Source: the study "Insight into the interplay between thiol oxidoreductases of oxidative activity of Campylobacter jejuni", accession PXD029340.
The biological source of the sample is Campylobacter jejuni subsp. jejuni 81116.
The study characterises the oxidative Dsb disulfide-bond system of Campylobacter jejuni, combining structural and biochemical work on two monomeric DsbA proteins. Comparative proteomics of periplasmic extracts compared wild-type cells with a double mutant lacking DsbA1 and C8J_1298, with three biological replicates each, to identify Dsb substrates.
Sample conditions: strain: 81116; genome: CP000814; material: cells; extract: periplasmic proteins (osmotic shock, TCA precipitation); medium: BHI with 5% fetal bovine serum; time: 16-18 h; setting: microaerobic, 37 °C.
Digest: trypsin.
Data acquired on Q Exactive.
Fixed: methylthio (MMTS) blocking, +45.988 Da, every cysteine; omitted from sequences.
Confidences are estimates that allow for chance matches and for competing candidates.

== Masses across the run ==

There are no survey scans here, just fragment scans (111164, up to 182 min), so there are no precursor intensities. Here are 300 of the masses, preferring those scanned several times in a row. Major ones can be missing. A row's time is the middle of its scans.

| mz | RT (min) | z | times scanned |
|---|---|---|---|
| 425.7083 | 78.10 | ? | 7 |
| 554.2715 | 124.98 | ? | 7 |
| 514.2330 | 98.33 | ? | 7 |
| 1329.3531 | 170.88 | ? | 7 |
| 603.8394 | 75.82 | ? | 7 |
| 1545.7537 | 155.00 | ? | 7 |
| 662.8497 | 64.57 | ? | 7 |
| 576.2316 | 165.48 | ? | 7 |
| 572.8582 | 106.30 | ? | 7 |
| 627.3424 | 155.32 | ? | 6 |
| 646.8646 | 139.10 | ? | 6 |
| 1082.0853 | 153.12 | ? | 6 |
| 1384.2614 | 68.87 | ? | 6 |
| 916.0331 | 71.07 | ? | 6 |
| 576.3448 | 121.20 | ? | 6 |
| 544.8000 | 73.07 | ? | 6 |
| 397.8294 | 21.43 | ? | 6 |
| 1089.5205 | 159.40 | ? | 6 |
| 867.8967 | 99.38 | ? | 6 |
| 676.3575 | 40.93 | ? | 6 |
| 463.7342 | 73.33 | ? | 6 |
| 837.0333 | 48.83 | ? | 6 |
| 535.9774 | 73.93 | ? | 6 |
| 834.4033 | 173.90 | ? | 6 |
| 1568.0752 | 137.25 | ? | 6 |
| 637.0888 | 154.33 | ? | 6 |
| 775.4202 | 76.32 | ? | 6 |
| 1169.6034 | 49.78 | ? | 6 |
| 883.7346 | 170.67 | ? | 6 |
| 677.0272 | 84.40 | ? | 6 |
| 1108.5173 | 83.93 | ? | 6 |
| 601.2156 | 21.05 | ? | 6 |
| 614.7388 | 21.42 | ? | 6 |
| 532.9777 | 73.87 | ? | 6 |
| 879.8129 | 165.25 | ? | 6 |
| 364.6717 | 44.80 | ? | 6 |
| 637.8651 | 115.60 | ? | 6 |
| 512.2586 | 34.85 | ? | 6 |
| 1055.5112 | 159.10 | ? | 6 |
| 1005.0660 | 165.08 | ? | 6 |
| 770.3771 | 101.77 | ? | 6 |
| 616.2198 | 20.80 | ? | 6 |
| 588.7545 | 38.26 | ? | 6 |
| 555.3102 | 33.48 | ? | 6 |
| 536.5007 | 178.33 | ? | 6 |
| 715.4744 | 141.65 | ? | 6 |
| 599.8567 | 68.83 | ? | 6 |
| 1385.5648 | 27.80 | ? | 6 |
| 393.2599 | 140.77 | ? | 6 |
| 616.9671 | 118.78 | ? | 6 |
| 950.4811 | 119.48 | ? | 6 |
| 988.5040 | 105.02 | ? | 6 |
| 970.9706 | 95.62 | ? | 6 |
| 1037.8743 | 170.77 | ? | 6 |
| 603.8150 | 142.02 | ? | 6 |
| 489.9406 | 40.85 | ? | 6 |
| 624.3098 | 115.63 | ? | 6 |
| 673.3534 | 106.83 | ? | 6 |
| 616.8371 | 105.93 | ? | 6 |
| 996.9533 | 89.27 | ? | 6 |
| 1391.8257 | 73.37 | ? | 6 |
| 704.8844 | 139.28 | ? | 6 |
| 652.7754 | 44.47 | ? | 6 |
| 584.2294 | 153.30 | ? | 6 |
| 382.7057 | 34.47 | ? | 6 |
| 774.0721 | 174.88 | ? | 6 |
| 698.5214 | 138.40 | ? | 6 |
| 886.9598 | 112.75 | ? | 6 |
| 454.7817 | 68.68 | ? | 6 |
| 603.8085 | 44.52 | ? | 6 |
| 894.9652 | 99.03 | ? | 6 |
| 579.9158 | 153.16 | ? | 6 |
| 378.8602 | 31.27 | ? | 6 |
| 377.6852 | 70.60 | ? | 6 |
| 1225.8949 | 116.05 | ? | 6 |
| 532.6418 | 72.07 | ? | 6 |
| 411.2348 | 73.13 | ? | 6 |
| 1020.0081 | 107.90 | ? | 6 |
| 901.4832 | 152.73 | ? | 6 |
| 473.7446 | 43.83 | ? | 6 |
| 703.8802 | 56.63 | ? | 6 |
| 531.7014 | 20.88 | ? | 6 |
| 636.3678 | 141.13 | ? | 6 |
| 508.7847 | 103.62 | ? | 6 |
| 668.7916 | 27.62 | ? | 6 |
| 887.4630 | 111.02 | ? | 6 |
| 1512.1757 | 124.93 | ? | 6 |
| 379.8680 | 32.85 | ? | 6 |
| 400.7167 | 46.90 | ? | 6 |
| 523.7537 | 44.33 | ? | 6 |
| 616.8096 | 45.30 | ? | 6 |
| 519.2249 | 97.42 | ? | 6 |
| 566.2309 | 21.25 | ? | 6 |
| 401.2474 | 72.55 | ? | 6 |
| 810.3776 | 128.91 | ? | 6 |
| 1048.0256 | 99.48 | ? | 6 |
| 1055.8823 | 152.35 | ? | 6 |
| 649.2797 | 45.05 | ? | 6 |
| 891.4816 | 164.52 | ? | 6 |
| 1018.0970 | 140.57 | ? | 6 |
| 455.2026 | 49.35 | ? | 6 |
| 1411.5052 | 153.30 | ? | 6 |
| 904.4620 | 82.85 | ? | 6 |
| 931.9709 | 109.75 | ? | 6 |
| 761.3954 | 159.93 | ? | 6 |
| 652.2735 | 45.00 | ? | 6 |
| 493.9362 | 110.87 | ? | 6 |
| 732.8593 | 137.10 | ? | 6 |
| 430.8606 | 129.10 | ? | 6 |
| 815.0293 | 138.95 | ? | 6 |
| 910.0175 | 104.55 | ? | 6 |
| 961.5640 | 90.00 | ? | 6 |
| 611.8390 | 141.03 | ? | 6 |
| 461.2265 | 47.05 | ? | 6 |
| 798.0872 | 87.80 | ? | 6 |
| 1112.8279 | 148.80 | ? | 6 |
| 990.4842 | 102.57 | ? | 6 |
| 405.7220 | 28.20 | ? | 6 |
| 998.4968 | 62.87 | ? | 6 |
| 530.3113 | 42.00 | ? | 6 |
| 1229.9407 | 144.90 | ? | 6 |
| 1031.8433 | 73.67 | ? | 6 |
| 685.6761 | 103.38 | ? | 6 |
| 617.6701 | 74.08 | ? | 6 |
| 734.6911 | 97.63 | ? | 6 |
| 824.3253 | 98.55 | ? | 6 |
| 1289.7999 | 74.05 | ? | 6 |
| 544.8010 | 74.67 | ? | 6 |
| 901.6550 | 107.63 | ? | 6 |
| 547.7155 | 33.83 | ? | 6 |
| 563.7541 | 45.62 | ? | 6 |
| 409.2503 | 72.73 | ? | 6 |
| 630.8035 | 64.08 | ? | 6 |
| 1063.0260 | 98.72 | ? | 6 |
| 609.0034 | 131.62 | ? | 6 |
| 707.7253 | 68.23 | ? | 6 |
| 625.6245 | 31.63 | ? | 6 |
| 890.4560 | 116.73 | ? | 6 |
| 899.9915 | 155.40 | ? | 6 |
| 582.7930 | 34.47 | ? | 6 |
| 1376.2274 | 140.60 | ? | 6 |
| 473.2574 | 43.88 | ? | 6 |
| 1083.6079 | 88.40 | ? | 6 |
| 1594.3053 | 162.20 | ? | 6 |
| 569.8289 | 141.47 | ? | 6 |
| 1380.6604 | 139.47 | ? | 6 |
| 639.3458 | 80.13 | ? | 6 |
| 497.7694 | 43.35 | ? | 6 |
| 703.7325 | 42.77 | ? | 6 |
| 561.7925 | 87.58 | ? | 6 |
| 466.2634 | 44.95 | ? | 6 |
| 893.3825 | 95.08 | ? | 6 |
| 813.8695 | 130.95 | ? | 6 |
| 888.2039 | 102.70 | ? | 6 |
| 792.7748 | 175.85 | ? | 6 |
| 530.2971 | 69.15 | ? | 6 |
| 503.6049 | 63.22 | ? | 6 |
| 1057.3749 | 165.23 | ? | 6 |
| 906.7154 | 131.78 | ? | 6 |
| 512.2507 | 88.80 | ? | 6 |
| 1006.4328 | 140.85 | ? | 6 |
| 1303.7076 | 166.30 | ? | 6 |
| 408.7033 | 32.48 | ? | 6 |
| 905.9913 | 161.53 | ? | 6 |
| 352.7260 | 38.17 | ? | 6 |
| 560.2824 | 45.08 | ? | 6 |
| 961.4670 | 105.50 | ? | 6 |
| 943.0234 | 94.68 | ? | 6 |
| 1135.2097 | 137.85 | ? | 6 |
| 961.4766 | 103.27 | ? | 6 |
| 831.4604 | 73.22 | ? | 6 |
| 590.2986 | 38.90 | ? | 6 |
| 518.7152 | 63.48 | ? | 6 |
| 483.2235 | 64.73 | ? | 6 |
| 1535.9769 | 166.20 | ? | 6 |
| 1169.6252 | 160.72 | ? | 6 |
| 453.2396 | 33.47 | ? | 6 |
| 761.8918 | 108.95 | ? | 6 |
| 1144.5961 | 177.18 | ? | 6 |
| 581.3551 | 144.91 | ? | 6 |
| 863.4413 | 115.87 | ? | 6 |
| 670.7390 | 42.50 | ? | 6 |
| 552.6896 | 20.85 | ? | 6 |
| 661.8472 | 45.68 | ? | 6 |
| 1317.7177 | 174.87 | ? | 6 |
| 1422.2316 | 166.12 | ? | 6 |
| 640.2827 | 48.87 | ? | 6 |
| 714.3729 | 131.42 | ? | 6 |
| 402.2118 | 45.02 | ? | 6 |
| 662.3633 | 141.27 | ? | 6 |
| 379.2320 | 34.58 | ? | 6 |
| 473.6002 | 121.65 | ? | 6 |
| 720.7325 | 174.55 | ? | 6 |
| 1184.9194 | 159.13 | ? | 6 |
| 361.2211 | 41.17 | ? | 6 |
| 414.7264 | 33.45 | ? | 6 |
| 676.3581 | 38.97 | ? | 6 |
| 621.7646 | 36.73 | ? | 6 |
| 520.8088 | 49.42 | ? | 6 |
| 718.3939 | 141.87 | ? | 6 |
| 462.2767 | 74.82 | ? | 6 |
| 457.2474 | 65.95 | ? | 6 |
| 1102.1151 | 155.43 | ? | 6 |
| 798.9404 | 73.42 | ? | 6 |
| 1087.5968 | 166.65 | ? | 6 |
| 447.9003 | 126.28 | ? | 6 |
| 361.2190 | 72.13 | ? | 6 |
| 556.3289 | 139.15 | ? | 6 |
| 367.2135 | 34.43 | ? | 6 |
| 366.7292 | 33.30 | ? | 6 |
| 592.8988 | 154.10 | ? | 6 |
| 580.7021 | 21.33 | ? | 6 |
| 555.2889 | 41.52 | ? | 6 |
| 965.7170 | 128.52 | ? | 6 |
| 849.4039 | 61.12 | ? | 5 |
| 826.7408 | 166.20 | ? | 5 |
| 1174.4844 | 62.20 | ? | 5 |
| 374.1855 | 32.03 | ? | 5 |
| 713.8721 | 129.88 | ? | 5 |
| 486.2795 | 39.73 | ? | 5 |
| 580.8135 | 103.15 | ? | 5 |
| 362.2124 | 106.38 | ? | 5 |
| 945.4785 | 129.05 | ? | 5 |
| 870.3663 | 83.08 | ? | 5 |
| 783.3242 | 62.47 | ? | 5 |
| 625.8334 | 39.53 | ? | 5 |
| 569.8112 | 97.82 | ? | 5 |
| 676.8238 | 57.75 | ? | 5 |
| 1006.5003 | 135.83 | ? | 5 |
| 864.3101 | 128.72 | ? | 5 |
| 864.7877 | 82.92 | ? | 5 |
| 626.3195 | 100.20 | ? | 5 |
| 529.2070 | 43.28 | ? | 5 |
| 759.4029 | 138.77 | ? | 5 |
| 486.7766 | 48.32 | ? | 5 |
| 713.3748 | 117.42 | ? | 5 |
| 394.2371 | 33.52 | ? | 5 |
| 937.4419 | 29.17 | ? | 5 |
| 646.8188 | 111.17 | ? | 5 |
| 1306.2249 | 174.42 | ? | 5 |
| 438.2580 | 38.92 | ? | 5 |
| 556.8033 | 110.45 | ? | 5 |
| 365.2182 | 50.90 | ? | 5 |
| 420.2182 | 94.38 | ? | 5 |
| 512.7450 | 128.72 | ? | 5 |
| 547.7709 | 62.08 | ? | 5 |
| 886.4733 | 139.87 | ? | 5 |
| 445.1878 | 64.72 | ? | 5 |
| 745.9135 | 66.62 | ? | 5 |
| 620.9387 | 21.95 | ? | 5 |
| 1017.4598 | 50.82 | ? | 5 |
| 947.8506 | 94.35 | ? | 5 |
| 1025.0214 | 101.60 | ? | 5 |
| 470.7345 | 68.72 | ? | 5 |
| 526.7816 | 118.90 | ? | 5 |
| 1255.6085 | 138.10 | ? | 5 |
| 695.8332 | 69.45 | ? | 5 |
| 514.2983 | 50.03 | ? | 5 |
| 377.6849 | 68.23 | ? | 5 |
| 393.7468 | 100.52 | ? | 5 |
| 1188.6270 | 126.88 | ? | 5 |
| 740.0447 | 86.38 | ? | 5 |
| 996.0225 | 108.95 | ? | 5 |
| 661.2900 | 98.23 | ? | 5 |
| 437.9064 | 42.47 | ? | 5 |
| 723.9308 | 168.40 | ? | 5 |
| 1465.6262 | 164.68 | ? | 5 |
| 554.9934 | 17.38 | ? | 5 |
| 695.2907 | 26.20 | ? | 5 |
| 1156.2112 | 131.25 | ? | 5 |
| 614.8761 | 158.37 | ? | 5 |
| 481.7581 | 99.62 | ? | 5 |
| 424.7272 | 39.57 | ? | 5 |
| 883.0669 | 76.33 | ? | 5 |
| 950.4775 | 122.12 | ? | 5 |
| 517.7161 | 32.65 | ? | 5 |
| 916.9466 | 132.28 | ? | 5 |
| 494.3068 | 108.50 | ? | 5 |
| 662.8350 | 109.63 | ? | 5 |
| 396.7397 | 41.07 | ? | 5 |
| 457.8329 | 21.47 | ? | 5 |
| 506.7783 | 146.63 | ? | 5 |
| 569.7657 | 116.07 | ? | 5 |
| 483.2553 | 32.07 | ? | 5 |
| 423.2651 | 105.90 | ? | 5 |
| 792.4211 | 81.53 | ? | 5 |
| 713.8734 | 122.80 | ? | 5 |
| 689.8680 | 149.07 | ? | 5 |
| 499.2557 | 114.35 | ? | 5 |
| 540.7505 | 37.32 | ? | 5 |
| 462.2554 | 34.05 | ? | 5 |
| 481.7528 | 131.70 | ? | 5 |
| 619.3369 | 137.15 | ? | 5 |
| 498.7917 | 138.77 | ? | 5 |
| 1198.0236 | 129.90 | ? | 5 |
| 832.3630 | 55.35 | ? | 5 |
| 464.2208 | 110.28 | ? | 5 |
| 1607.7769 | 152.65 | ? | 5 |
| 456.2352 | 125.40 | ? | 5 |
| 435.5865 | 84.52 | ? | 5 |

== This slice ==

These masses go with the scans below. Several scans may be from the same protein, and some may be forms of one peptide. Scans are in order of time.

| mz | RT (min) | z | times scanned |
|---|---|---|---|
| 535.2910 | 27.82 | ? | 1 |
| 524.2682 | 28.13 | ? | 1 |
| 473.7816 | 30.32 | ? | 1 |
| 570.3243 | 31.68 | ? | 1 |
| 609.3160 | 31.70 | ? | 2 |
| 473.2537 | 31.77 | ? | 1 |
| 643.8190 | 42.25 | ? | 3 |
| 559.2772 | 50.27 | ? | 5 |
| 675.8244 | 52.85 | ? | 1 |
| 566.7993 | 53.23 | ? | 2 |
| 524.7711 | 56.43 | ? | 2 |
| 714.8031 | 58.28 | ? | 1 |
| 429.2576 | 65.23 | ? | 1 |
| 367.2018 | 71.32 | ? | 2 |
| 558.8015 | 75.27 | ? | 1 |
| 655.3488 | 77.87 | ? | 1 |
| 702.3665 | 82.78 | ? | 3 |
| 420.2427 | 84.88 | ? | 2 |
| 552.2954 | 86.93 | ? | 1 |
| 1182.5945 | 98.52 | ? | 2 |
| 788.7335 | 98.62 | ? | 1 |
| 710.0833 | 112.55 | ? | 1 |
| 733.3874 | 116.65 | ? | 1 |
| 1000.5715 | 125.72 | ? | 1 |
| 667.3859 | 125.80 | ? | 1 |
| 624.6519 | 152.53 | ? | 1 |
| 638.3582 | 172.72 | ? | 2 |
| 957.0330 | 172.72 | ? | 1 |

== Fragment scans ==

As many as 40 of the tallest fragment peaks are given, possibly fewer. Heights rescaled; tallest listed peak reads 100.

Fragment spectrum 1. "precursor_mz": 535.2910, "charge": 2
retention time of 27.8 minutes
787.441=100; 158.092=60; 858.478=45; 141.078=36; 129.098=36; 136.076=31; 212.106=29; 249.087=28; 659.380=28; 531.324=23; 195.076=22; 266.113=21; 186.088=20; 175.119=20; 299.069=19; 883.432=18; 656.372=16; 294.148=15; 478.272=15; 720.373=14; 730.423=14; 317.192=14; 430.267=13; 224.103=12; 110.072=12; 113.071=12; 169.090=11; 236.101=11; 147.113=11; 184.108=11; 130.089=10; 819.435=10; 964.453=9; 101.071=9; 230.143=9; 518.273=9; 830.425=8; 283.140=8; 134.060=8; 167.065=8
Ion assignments: {"101.071": "immonium Q", "158.092": "y1-17", "175.119": "y1", "184.108": "a2", "195.076": "b2-17", "212.106": "b2", "266.113": "b3-17", "283.140": "b3", "317.192": "y3", "478.272": "y10(2+)", "531.324": "y5", "659.380": "y6", "730.423": "y7", "787.441": "y8", "858.478": "y9"}
Matches:
1. NPAGAQTIAAR (prob. 99%)

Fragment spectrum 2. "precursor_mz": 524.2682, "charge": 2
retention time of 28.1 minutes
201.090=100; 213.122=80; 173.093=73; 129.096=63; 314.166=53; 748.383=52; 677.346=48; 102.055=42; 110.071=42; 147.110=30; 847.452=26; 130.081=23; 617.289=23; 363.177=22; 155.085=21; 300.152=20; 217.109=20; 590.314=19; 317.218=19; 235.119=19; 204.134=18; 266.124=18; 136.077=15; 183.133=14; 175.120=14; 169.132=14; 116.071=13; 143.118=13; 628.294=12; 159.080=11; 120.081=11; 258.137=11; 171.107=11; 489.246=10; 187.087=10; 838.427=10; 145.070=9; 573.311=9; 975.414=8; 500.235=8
Ion assignments: {"102.055": "immonium E", "173.093": "a2", "204.134": "y2", "300.152": "b3", "317.218": "y3", "590.314": "y6", "677.346": "y7", "748.383": "y8", "847.452": "y9"}
Matches:
1. AEVASGSELGK (prob. 65%)
2. AEVASGSEIGK (prob. 35%)

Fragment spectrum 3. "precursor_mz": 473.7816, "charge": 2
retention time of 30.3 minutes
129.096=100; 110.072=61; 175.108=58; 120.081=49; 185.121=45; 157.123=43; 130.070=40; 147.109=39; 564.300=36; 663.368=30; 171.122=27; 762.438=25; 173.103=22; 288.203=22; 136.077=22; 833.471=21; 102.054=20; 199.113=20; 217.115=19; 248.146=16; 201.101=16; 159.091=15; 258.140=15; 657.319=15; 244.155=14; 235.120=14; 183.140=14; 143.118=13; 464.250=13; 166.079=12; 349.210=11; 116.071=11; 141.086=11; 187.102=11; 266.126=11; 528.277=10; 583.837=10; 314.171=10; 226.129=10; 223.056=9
Ion assignments: {"349.210": "y3", "564.300": "y5", "663.368": "y6", "762.438": "y7", "833.471": "y8"}
Matches:
1. IAVVSQTTK (prob. 90%)

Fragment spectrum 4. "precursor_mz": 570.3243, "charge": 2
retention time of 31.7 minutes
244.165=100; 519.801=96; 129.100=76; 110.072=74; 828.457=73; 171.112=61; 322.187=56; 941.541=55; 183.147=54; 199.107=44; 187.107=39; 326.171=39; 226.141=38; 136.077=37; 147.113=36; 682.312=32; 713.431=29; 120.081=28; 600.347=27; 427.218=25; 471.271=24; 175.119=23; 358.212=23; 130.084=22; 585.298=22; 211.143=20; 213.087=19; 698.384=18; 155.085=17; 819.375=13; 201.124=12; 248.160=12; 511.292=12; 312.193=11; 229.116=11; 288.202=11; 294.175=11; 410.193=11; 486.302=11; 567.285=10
Ion assignments: {"130.084": "y1-17", "147.113": "y1", "171.112": "a2", "199.107": "b2", "201.124": "LD-28 internal", "211.143": "PL internal", "229.116": "LD internal", "244.165": "y2", "312.193": "b3", "326.171": "PLD internal", "358.212": "y3", "427.218": "b4", "471.271": "y8(2+)", "486.302": "y4", "511.292": "y9-17(2+)", "519.801": "y9(2+)", "600.347": "y5", "713.431": "y6", "828.457": "y7", "941.541": "y8"}
Matches:
1. TPLDINKNPK (prob. 90%)
2. TPIDINKNPK (prob. 5%)

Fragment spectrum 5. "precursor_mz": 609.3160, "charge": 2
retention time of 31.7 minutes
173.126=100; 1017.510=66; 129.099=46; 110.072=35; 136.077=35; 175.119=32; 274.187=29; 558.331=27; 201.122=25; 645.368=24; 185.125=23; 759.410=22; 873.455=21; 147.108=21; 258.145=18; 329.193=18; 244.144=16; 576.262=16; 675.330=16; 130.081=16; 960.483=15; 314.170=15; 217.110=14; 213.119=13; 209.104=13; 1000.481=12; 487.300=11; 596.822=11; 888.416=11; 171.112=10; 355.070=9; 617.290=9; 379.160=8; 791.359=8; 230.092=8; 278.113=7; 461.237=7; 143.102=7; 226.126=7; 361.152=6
Ion assignments: {"171.112": "LG internal", "173.126": "a2", "175.119": "y1", "201.122": "b2", "258.145": "b3", "274.187": "y2", "487.300": "y4", "558.331": "y5", "645.368": "y6", "759.410": "y7", "873.455": "y8", "960.483": "y9", "1000.481": "y10-17", "1017.510": "y10"}
Matches:
1. SLGSNNSANVVR (prob. 99%)

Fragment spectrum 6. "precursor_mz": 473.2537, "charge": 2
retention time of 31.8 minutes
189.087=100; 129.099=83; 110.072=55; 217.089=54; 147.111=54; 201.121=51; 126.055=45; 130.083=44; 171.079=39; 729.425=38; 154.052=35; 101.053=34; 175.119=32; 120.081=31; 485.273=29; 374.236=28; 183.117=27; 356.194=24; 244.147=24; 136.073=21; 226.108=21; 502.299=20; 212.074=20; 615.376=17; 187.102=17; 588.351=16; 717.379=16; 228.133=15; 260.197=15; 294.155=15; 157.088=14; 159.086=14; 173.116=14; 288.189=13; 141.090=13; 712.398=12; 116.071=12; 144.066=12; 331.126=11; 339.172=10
Ion assignments: {"147.111": "y1", "189.087": "a2", "260.197": "y2", "331.126": "b3", "356.194": "NIQ internal", "374.236": "y3", "485.273": "y4-17", "502.299": "y4", "615.376": "y5", "712.398": "y6-17", "729.425": "y6"}
Matches:
1. SENIQNLK (prob. 98%)

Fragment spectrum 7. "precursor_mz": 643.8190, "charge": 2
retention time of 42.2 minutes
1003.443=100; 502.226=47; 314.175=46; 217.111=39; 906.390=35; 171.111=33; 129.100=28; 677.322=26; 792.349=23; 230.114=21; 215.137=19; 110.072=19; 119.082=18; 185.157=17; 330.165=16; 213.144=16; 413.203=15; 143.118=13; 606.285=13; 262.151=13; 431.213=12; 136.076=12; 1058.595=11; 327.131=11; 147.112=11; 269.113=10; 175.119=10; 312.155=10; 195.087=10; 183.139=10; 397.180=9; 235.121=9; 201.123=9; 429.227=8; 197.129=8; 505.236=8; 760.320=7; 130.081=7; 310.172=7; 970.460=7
Ion assignments: {"143.118": "a2", "171.111": "b2", "175.119": "y1", "262.151": "y2", "327.131": "PND internal", "502.226": "y9(2+)", "505.236": "y4", "606.285": "y5", "677.322": "y6", "792.349": "y7", "906.390": "y8", "1003.443": "y9"}
Matches:
1. VAIPNDATNESR (prob. 99%)

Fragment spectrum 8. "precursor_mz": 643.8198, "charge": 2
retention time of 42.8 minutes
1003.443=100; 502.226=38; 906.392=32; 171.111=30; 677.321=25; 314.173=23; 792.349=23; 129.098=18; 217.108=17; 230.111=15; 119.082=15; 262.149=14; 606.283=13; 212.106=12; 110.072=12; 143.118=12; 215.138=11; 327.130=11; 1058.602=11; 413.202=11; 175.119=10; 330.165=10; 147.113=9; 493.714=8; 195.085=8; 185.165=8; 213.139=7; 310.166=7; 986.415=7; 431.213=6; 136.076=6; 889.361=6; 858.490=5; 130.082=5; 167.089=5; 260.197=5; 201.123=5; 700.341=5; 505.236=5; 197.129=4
Same precursor as scan 7. Shared peaks include scan 7's y2, y4, y5, y6, y7, y8, y9 and y9(2+).
Ion assignments: {"143.118": "a2", "171.111": "b2", "175.119": "y1", "262.149": "y2", "327.130": "PND internal", "493.714": "y9-17(2+)", "502.226": "y9(2+)", "505.236": "y4", "606.283": "y5", "677.321": "y6", "792.349": "y7", "889.361": "y8-17", "906.392": "y8", "986.415": "y9-17", "1003.443": "y9"}
Matches:
1. VAIPNDATNESR (prob. 99%)

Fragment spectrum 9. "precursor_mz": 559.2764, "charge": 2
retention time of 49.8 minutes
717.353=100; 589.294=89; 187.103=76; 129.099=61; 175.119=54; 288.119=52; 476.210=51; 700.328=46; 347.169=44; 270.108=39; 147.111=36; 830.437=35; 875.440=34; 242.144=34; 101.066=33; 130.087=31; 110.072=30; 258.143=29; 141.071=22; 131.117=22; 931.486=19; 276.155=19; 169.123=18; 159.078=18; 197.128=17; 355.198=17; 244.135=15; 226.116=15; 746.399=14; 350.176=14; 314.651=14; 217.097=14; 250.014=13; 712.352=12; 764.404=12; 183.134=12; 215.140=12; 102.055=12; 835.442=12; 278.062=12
Ion assignments: {"102.055": "immonium E", "159.078": "a2", "175.119": "y1", "197.128": "TL-18 internal", "215.140": "TL internal", "270.108": "b3-18", "288.119": "b3", "347.169": "y3", "350.176": "y6-18(2+)", "476.210": "y4", "589.294": "y5", "700.328": "y6-17", "717.353": "y6", "830.437": "y7", "931.486": "y8"}
Matches:
1. ADTLQIEGDR (prob. 99%)

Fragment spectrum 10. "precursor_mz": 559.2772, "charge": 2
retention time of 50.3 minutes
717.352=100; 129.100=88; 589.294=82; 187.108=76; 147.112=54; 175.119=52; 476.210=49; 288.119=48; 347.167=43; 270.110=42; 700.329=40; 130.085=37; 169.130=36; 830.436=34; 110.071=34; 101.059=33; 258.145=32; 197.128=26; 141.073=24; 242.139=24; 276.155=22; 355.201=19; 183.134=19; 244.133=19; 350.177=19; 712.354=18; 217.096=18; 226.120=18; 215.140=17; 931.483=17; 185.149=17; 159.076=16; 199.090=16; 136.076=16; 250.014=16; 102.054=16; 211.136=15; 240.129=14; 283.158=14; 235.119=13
The same precursor as scan 9. Shared peaks include scan 9's b3, y1, y3, y4, y5, y6, y7 and y8.
Ion assignments: {"102.054": "immonium E", "159.076": "a2", "175.119": "y1", "197.128": "TL-18 internal", "215.140": "TL internal", "270.110": "b3-18", "288.119": "b3", "347.167": "y3", "350.177": "y6-18(2+)", "476.210": "y4", "589.294": "y5", "700.329": "y6-17", "717.352": "y6", "830.436": "y7", "931.483": "y8"}
Matches:
1. ADTLQIEGDR (prob. 99%)

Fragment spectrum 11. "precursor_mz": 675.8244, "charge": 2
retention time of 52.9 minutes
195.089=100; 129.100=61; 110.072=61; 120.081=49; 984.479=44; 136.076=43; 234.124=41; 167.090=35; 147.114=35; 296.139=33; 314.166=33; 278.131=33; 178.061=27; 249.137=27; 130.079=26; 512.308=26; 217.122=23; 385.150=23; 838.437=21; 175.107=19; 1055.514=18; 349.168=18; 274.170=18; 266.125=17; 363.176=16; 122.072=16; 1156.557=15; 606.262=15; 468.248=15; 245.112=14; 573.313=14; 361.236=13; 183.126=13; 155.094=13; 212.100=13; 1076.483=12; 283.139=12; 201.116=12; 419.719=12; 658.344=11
Ion assignments: {"110.072": "immonium H", "120.081": "immonium F", "147.114": "y1", "167.090": "a2", "195.089": "b2", "217.122": "y2-17", "278.131": "b3-18", "283.139": "APN internal", "296.139": "b3", "349.168": "b4-18", "468.248": "y4", "984.479": "y9", "1055.514": "y10", "1156.557": "y11"}
Matches:
1. GHTAPNASFSFSK (prob. 90%)

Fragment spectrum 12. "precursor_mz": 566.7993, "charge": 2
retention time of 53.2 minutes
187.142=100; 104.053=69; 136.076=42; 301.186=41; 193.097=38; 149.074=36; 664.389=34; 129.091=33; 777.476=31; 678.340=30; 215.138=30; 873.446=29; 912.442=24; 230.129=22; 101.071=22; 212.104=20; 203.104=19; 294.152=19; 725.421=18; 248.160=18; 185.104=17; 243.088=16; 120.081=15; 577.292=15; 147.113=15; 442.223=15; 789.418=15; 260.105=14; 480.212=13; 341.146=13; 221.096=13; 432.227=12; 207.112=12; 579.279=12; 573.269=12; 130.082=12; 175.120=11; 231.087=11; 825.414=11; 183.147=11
Ion assignments: {"104.053": "immonium M", "147.113": "y1", "187.142": "a2", "215.138": "b2", "294.152": "y2", "480.212": "y4", "579.279": "y5", "725.421": "y7-64", "789.418": "y7"}
Matches:
1. TIEPIVADM(+15.99)K (prob. 99%)

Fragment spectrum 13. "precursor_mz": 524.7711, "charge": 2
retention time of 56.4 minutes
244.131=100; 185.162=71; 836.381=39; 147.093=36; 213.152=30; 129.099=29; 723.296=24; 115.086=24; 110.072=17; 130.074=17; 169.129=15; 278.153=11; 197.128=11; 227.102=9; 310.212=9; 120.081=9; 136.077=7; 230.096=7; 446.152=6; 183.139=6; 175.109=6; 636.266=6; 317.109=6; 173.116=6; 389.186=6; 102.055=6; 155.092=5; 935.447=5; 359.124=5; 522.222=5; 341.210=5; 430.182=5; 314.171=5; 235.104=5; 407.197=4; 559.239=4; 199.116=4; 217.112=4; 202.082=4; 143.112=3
Ion assignments: {"102.055": "immonium E", "278.153": "y2", "317.109": "SND internal", "389.186": "y3-18", "407.197": "y3", "446.152": "SNDE internal", "522.222": "y4", "636.266": "y5", "723.296": "y6", "836.381": "y7", "935.447": "y8"}
Matches:
1. LVLSNDEMK (prob. 99%)

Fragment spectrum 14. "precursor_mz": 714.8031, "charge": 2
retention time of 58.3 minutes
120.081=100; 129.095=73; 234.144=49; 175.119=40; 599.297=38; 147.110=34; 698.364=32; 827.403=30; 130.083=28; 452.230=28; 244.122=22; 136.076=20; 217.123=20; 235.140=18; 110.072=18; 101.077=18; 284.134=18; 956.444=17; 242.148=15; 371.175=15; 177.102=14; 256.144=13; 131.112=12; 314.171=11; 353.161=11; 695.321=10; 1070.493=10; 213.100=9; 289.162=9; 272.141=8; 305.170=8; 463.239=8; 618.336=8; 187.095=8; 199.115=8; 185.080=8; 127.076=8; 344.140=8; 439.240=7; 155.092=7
Ion assignments: {"120.081": "immonium F", "136.076": "immonium Y", "175.119": "y1", "289.162": "y2", "452.230": "y3", "599.297": "y4", "698.364": "y5", "827.403": "y6", "956.444": "y7", "1070.493": "y8"}
Matches:
1. GADDNEEVFYNR (prob. 99%)

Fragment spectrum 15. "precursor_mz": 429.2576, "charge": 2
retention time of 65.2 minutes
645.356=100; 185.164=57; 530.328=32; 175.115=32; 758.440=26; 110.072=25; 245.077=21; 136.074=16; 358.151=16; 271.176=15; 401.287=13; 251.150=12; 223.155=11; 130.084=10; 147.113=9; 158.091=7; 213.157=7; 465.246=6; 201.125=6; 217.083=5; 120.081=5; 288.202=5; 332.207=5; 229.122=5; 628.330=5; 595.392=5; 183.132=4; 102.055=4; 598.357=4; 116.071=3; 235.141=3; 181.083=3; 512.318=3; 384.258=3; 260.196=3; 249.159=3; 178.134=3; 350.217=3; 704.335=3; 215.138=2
Ion assignments: {"102.055": "immonium E", "158.091": "y1-17", "185.164": "a2", "213.157": "b2", "217.083": "DE-28 internal", "245.077": "DE internal", "271.176": "y2-17", "288.202": "y2", "384.258": "y3-17", "401.287": "y3", "512.318": "y4-18", "530.328": "y4", "628.330": "y5-17", "645.356": "y5", "758.440": "y6"}
Matches:
1. VIDEILR (prob. 99%)

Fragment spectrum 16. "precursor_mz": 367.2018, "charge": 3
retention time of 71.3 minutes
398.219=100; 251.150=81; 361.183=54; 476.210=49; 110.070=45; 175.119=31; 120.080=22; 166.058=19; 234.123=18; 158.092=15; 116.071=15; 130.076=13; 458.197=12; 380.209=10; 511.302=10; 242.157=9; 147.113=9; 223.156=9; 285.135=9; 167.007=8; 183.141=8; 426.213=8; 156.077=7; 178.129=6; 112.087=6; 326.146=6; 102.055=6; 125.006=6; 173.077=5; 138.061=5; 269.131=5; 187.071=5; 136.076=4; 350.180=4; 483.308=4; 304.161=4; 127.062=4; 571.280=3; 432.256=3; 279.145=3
Ion assignments: {"102.055": "immonium E", "110.070": "immonium H", "112.087": "immonium R-17", "120.080": "immonium F", "158.092": "y1-17", "175.119": "y1", "187.071": "GE internal", "223.156": "a2", "251.150": "b2", "285.135": "HF internal", "304.161": "y2", "361.183": "y3", "380.209": "b3-18", "398.219": "b3", "458.197": "y4-18", "476.210": "y4", "483.308": "a4", "511.302": "b4", "571.280": "y5-18"}
Matches:
1. LHFIIDGER (prob. 98%)

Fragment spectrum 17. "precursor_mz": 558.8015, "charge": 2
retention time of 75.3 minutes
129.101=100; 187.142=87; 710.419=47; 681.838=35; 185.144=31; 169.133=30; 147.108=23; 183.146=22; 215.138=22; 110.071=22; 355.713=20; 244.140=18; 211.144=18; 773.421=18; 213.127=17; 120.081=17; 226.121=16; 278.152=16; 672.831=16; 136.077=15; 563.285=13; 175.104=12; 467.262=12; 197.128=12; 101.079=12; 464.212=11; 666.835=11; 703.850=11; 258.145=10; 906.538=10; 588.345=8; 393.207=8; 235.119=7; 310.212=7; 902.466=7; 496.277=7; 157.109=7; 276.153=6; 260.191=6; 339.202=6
Relative to scan 12, the neutral mass is about 16.00 Da lighter. The peaks in common include scan 12's b2. Moved by the same mass: that scan's y2 to 278.152, y4 to 464.212, y5 to 563.285, y7 to 773.421.
Ion assignments: {"129.101": "y1-18", "187.142": "a2", "197.128": "b2-18", "215.138": "b2", "278.152": "y2", "310.212": "PIV internal", "464.212": "y4", "496.277": "PIVAD internal", "563.285": "y5", "773.421": "y7", "902.466": "y8"}
Matches:
1. TIEPIVADMK (prob. 99%)

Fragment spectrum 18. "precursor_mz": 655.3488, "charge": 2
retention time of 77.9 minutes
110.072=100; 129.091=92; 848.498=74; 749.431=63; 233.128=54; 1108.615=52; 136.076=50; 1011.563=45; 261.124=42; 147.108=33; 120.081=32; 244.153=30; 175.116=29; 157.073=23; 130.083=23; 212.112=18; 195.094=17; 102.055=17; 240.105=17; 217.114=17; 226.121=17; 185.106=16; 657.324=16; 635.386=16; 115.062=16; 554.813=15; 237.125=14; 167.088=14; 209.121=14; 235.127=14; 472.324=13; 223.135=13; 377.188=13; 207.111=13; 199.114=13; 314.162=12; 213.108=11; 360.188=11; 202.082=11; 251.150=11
Ion assignments: {"136.076": "immonium Y", "175.116": "y1", "202.082": "b2", "472.324": "y4", "554.813": "y9(2+)", "635.386": "y5", "749.431": "y6", "848.498": "y7", "1011.563": "y8", "1108.615": "y9"}
Matches:
1. NSPYVNYVVVR (prob. 99%)

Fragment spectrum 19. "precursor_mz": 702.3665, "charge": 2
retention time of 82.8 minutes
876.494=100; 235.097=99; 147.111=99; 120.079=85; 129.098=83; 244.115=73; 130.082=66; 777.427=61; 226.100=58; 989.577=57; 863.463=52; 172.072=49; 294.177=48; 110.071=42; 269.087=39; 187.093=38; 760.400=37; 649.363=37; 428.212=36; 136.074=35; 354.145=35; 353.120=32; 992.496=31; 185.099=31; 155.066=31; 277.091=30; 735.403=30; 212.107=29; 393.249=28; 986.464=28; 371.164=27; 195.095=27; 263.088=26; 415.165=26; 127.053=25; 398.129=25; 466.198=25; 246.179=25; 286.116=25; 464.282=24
Ion assignments: {"120.079": "immonium F", "147.111": "y1", "172.072": "b2", "269.087": "b3-17", "286.116": "b3", "294.177": "y2", "371.164": "QNQ internal", "398.129": "b4-17", "415.165": "b4", "649.363": "y5", "760.400": "y6-17", "777.427": "y6", "876.494": "y7", "989.577": "y8"}
Matches:
1. GNNELVQNQLFK (prob. 99%)

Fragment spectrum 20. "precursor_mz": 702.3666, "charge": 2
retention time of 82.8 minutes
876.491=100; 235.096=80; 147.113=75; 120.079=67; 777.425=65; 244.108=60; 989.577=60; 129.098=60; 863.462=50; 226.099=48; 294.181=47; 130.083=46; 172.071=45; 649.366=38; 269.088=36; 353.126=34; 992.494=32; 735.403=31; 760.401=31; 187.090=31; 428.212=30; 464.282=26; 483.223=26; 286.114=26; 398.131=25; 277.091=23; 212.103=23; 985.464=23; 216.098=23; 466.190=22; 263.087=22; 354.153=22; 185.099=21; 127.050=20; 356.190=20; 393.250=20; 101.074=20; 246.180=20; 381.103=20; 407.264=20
The same precursor as scan 19 and at about the same time. The peaks in common include that scan's b2, b3, y1, y2, y5, y6, y7 and y8.
Ion assignments: {"120.079": "immonium F", "147.113": "y1", "172.071": "b2", "269.088": "b3-17", "286.114": "b3", "294.181": "y2", "356.190": "NQL internal", "398.131": "b4-17", "407.264": "y3", "649.366": "y5", "760.401": "y6-17", "777.425": "y6", "876.491": "y7", "989.577": "y8"}
Matches:
1. GNNELVQNQLFK (prob. 99%)

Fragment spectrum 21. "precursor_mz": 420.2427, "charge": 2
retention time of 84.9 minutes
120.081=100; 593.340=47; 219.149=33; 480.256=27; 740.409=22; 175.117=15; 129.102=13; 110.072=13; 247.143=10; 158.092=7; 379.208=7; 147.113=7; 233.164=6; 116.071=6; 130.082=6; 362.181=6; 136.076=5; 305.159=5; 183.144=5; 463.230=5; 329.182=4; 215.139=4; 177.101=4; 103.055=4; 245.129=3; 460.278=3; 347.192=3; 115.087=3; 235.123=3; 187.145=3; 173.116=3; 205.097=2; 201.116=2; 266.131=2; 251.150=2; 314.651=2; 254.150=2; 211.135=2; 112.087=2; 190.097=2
Ion assignments: {"112.087": "immonium R-17", "120.081": "immonium F", "158.092": "y1-17", "175.117": "y1", "177.101": "GF-28 internal", "187.145": "LT-28 internal", "205.097": "GF internal", "215.139": "LT internal", "219.149": "a2", "247.143": "b2", "305.159": "y2-17", "362.181": "y3-17", "379.208": "y3", "463.230": "y4-17", "480.256": "y4", "593.340": "y5", "740.409": "y6"}
Matches:
1. VFLTGFR (prob. 99%)

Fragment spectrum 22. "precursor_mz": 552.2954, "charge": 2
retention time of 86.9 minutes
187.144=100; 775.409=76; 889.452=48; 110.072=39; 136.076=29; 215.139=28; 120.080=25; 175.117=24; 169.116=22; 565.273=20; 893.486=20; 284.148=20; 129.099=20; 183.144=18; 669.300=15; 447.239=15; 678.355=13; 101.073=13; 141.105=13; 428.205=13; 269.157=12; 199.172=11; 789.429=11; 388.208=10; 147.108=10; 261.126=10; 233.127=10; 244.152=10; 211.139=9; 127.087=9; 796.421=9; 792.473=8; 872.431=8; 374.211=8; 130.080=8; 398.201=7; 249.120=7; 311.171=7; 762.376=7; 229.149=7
Ion assignments: {"120.080": "immonium F", "175.117": "y1", "187.144": "a2", "215.139": "b2", "311.171": "b3-18", "388.208": "y6(2+)", "565.273": "y4", "678.355": "y5", "775.409": "y6", "872.431": "y7-17", "889.452": "y7"}
Matches:
1. TLNPLNFER (prob. 99%)

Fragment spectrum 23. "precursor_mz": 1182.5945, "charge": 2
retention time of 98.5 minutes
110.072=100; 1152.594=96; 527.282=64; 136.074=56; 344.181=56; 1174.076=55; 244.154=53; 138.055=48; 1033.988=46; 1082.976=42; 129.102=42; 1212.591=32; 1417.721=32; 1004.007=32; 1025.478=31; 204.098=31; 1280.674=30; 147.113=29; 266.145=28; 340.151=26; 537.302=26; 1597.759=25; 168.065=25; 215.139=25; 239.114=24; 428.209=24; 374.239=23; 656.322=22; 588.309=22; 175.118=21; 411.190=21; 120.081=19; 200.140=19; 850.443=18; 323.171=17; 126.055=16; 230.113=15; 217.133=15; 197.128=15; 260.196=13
Ion assignments: {"110.072": "immonium H", "120.081": "immonium F", "129.102": "y1-18", "136.074": "immonium Y", "147.113": "y1", "215.139": "a2", "260.196": "y2", "340.151": "b3-18", "374.239": "y3", "411.190": "b4-18", "537.302": "y4", "656.322": "b6", "1004.007": "y16(2+)", "1152.594": "y9", "1174.076": "prec-17(2+)", "1212.591": "b10", "1280.674": "y10", "1417.721": "y11"}
Matches:
1. ELDANLYQHKPFLEEYNLK (prob. 99%)

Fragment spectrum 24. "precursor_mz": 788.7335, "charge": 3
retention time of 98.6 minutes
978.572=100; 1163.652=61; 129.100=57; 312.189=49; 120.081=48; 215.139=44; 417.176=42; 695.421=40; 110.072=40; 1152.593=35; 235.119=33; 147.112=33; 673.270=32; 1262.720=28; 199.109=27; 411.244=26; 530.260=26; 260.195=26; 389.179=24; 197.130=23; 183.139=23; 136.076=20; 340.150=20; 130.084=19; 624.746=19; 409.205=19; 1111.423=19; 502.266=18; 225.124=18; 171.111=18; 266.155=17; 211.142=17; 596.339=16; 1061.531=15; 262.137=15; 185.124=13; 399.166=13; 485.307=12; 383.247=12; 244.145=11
The same neutral mass as scan 23, at another charge and at about the same time. The peaks in common include scan 23's y1, y2 and y9.
Ion assignments: {"110.072": "immonium H", "120.081": "immonium F", "130.084": "y1-17", "136.076": "immonium Y", "147.112": "y1", "215.139": "a2", "225.124": "b2-18", "260.195": "y2", "340.150": "b3-18", "1061.531": "y17(2+)", "1152.593": "y9"}
Matches:
1. ELDANLYQHKPFLEEYNLK (prob. 60%)

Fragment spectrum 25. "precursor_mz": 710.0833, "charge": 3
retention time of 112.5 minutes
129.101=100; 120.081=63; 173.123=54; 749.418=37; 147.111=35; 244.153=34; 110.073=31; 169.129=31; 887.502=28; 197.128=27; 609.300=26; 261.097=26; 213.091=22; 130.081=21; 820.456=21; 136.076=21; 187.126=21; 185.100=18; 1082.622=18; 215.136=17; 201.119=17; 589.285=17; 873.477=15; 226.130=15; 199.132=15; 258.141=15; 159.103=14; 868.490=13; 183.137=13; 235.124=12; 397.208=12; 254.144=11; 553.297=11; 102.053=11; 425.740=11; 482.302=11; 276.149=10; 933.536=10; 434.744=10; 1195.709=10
Ion assignments: {"129.101": "y1-18", "136.076": "immonium Y", "147.111": "y1", "185.100": "b4-18(2+)", "397.208": "y3", "434.744": "b9-18(2+)", "553.297": "y5", "749.418": "y7", "820.456": "y8", "868.490": "b9-18", "933.536": "y9", "1082.622": "b11", "1195.709": "b12"}
Matches:
1. KGSNLIATTPVLIAPVGVYSK (prob. 90%)

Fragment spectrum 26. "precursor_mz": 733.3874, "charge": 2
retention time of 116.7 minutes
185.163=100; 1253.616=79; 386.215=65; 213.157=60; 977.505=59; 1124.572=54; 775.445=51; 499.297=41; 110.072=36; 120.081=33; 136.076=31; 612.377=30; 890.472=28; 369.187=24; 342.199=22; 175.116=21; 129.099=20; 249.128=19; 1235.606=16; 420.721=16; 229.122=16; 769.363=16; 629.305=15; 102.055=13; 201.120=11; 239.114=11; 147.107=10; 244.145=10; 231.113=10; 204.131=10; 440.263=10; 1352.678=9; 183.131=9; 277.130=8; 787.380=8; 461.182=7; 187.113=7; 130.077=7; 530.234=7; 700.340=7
Ion assignments: {"102.055": "immonium E", "120.081": "immonium F", "136.076": "immonium Y", "175.116": "y1", "185.163": "a2", "213.157": "b2", "342.199": "b3", "369.187": "y3-17", "386.215": "y3", "499.297": "y4", "612.377": "y5", "775.445": "y6", "890.472": "y7", "977.505": "y8", "1124.572": "y9", "1235.606": "y10-18", "1253.616": "y10", "1352.678": "y11"}
Matches:
1. IVEFSDYILPNR (prob. 99%)

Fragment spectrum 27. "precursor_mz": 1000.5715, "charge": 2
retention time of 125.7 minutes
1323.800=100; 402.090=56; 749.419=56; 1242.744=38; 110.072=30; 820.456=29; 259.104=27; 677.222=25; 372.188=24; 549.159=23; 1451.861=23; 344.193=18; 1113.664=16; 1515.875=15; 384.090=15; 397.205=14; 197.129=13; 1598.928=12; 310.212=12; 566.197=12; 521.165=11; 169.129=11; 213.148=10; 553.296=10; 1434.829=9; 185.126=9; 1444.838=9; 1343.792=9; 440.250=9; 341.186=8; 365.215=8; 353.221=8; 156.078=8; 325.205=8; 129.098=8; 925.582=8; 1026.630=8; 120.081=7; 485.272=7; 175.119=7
Compared with scan 25, the neutral mass is about 128.10 Da lighter. Recurring here: scan 25's y3, y5, y7 and y8.
Ion assignments: {"259.104": "b3", "310.212": "PVL internal", "344.193": "a4", "353.221": "PVGV internal", "372.188": "b4", "397.205": "y3", "485.272": "b5", "553.296": "y5", "749.419": "y7", "820.456": "y8", "1242.744": "y12", "1343.792": "y13", "1444.838": "y14", "1515.875": "y15"}
Matches:
1. GSNLIATTPVLIAPVGVYSK (prob. 99%)

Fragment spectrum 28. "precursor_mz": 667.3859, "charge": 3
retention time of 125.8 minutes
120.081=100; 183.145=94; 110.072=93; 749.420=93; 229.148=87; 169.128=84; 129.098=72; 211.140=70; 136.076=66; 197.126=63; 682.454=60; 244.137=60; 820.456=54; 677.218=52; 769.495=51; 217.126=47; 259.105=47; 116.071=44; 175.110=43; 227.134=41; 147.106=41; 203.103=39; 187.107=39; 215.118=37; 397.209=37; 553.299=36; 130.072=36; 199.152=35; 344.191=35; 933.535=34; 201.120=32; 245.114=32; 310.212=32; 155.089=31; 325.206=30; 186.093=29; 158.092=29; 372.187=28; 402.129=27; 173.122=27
The same neutral mass as scan 27, in a different charge state and at about the same time. The peaks in common include scan 27's b3, b4, y3, y5, y7 and y8.
Ion assignments: {"136.076": "immonium Y", "259.105": "b3", "344.191": "a4", "372.187": "b4", "397.209": "y3", "553.299": "y5", "749.420": "y7", "820.456": "y8", "933.535": "y9"}
Matches:
1. GSNLIATTPVLIAPVGVYSK (prob. 90%)

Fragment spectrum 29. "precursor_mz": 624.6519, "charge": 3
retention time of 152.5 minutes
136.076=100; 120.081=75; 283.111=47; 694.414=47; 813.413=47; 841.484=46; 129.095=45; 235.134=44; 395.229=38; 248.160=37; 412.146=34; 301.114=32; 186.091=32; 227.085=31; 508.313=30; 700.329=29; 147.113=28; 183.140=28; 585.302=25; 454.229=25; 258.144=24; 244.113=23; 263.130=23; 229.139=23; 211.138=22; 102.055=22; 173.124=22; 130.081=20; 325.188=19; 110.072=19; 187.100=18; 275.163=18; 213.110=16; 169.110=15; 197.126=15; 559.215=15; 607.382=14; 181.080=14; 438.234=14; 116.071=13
Ion assignments: {"102.055": "immonium E", "120.081": "immonium F", "136.076": "immonium Y", "147.113": "y1", "258.144": "y2-17", "325.188": "PLN internal", "438.234": "y3", "454.229": "EPLN internal", "585.302": "y4", "700.329": "y5", "813.413": "y6"}
Matches:
1. VYTEPLNEILDFYQK (prob. 90%)

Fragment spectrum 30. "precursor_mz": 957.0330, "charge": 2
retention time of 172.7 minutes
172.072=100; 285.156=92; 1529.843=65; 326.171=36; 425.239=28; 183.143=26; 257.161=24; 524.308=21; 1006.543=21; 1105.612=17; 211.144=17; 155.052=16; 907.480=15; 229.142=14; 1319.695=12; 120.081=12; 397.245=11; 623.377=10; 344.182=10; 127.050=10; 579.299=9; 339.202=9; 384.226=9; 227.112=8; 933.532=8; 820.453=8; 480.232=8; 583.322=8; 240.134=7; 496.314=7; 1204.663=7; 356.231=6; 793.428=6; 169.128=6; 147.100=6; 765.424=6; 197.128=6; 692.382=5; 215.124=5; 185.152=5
Ion assignments: {"172.072": "b2", "197.128": "VP internal", "211.144": "PL internal", "257.161": "a3", "285.156": "b3", "326.171": "PLD internal", "356.231": "a4", "384.226": "b4", "425.239": "VPLD internal", "480.232": "y4", "524.308": "PLDVV internal", "579.299": "y5", "623.377": "PLDVVV internal", "692.382": "y6", "765.424": "y14(2+)", "793.428": "y7", "907.480": "y8", "1006.543": "y9", "1105.612": "y10", "1319.695": "y12", "1529.843": "y14"}
Matches:
1. GNLVPLDVVVNTIVCALK (prob. 99%)

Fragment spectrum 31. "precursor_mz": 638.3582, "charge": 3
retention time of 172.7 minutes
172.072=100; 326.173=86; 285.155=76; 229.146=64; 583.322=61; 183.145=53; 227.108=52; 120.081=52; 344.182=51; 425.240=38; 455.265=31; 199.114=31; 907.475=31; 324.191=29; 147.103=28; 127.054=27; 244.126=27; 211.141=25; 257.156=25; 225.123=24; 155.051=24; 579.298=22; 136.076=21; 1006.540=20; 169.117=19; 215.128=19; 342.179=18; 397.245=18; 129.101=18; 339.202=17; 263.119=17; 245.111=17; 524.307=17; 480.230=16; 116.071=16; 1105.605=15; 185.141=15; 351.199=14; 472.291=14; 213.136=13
The same neutral mass as scan 30, at another charge and at about the same time. Shared peaks include that scan's b2, b3, y4, y5, y8, y9 and y10.
Ion assignments: {"129.101": "y1-18", "172.072": "b2", "285.155": "b3", "326.173": "PLD internal", "425.240": "VPLD internal", "480.230": "y4", "524.307": "PLDVV internal", "579.298": "y5", "907.475": "y8", "1006.540": "y9", "1105.605": "y10"}
Matches:
1. GNLVPLDVVVNTIVCALK (prob. 90%)

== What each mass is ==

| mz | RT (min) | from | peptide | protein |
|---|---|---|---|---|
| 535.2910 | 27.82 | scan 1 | NPAGAQTIAAR | rlpA |
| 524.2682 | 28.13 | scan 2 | AEVASGSELGK (I or L uncertain) | adk |
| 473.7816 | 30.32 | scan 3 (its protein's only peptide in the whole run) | IAVVSQTTK | ispH (rests on one peptide) |
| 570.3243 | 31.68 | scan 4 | TPLDINKNPK | Methionine ABC transporter substrate-binding protein (A0A6F9HE36) |
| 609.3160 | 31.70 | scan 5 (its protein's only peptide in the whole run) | SLGSNNSANVVR | rpsE (rests on one peptide) |
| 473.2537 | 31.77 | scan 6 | SENIQNLK | gatA |
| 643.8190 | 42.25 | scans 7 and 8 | VAIPNDATNESR | Methionine ABC transporter substrate-binding protein (A0A6F9HE36) |
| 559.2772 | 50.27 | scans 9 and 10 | ADTLQIEGDR | META domain-containing protein (A0A5Y8VYG1) |
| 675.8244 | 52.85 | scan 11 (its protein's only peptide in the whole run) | GHTAPNASFSFSK | DNA/RNA non-specific endonuclease (A0A5T0F4I4) (rests on one peptide) |
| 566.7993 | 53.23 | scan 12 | TIEPIVADM(+15.99)K | adk |
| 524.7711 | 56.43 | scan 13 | LVLSNDEMK | META domain-containing protein (A0A5Y8VYG1) |
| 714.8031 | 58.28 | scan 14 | GADDNEEVFYNR | adk |
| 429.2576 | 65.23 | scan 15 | VIDEILR | Methionine ABC transporter substrate-binding protein (A0A6F9HE36) |
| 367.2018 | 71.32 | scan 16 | LHFIIDGER | adk |
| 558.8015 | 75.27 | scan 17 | TIEPIVADMK | adk |
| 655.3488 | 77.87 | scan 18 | NSPYVNYVVVR | Methionine ABC transporter substrate-binding protein (A0A6F9HE36) |
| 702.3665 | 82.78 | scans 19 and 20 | GNNELVQNQLFK | META domain-containing protein (A0A5Y8VYG1) |
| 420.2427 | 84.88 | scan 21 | VFLTGFR | rlpA |
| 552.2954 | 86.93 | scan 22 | TLNPLNFER | gatA |
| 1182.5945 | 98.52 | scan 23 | ELDANLYQHKPFLEEYNLK | Methionine ABC transporter substrate-binding protein (A0A6F9HE36) |
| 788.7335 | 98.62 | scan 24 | ELDANLYQHKPFLEEYNLK (uncertain) | Methionine ABC transporter substrate-binding protein (A0A6F9HE36), if the peptide is right |
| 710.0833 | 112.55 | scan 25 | KGSNLIATTPVLIAPVGVYSK | Methionine ABC transporter substrate-binding protein (A0A6F9HE36) |
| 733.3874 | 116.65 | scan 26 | IVEFSDYILPNR | Methionine ABC transporter substrate-binding protein (A0A6F9HE36) |
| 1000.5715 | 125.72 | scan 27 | GSNLIATTPVLIAPVGVYSK | Methionine ABC transporter substrate-binding protein (A0A6F9HE36) |
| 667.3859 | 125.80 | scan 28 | GSNLIATTPVLIAPVGVYSK | Methionine ABC transporter substrate-binding protein (A0A6F9HE36) |
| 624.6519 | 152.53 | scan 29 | VYTEPLNEILDFYQK | adk |
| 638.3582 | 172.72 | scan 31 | GNLVPLDVVVNTIVCALK | adk |
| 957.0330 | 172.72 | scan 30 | GNLVPLDVVVNTIVCALK | adk |

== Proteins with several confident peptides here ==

- Scans 1 and 21: 2 peptides of Endolytic peptidoglycan transglycosylase RlpA (rlpA, Q9PHM1). These scans cover residues 215-225 and 247-253 of its 275 residues.
- Scans 2, 12, 14, 16, 17, 29, 30 and 31: 6 peptides of Adenylate kinase (adk, A8FL60). These scans cover residues 41-51, 60-77, 134-145, 148-162 and 165-183 of its 192 residues.
- Scans 4, 7, 8, 15, 18, 23, 25, 26, 27 and 28: 8 peptides of Methionine ABC transporter substrate-binding protein (GTQ68_06875, A0A6F9HE36). These scans cover residues 52-63, 69-108, 122-133, 153-162, 209-219 and 230-236 of its 256 residues. Scan 24 may belong here too.
- Scans 6 and 22: 2 peptides of Glutamyl-tRNA(Gln) amidotransferase subunit A (gatA, A8FMB2). These scans cover residues 118-126 and 308-315 of its 453 residues.
- Scans 9, 10, 13, 19 and 20: 3 peptides of META domain-containing protein (FZK63_07150, A0A5Y8VYG1). These scans cover residues 29-40, 86-95 and 132-140 of its 144 residues.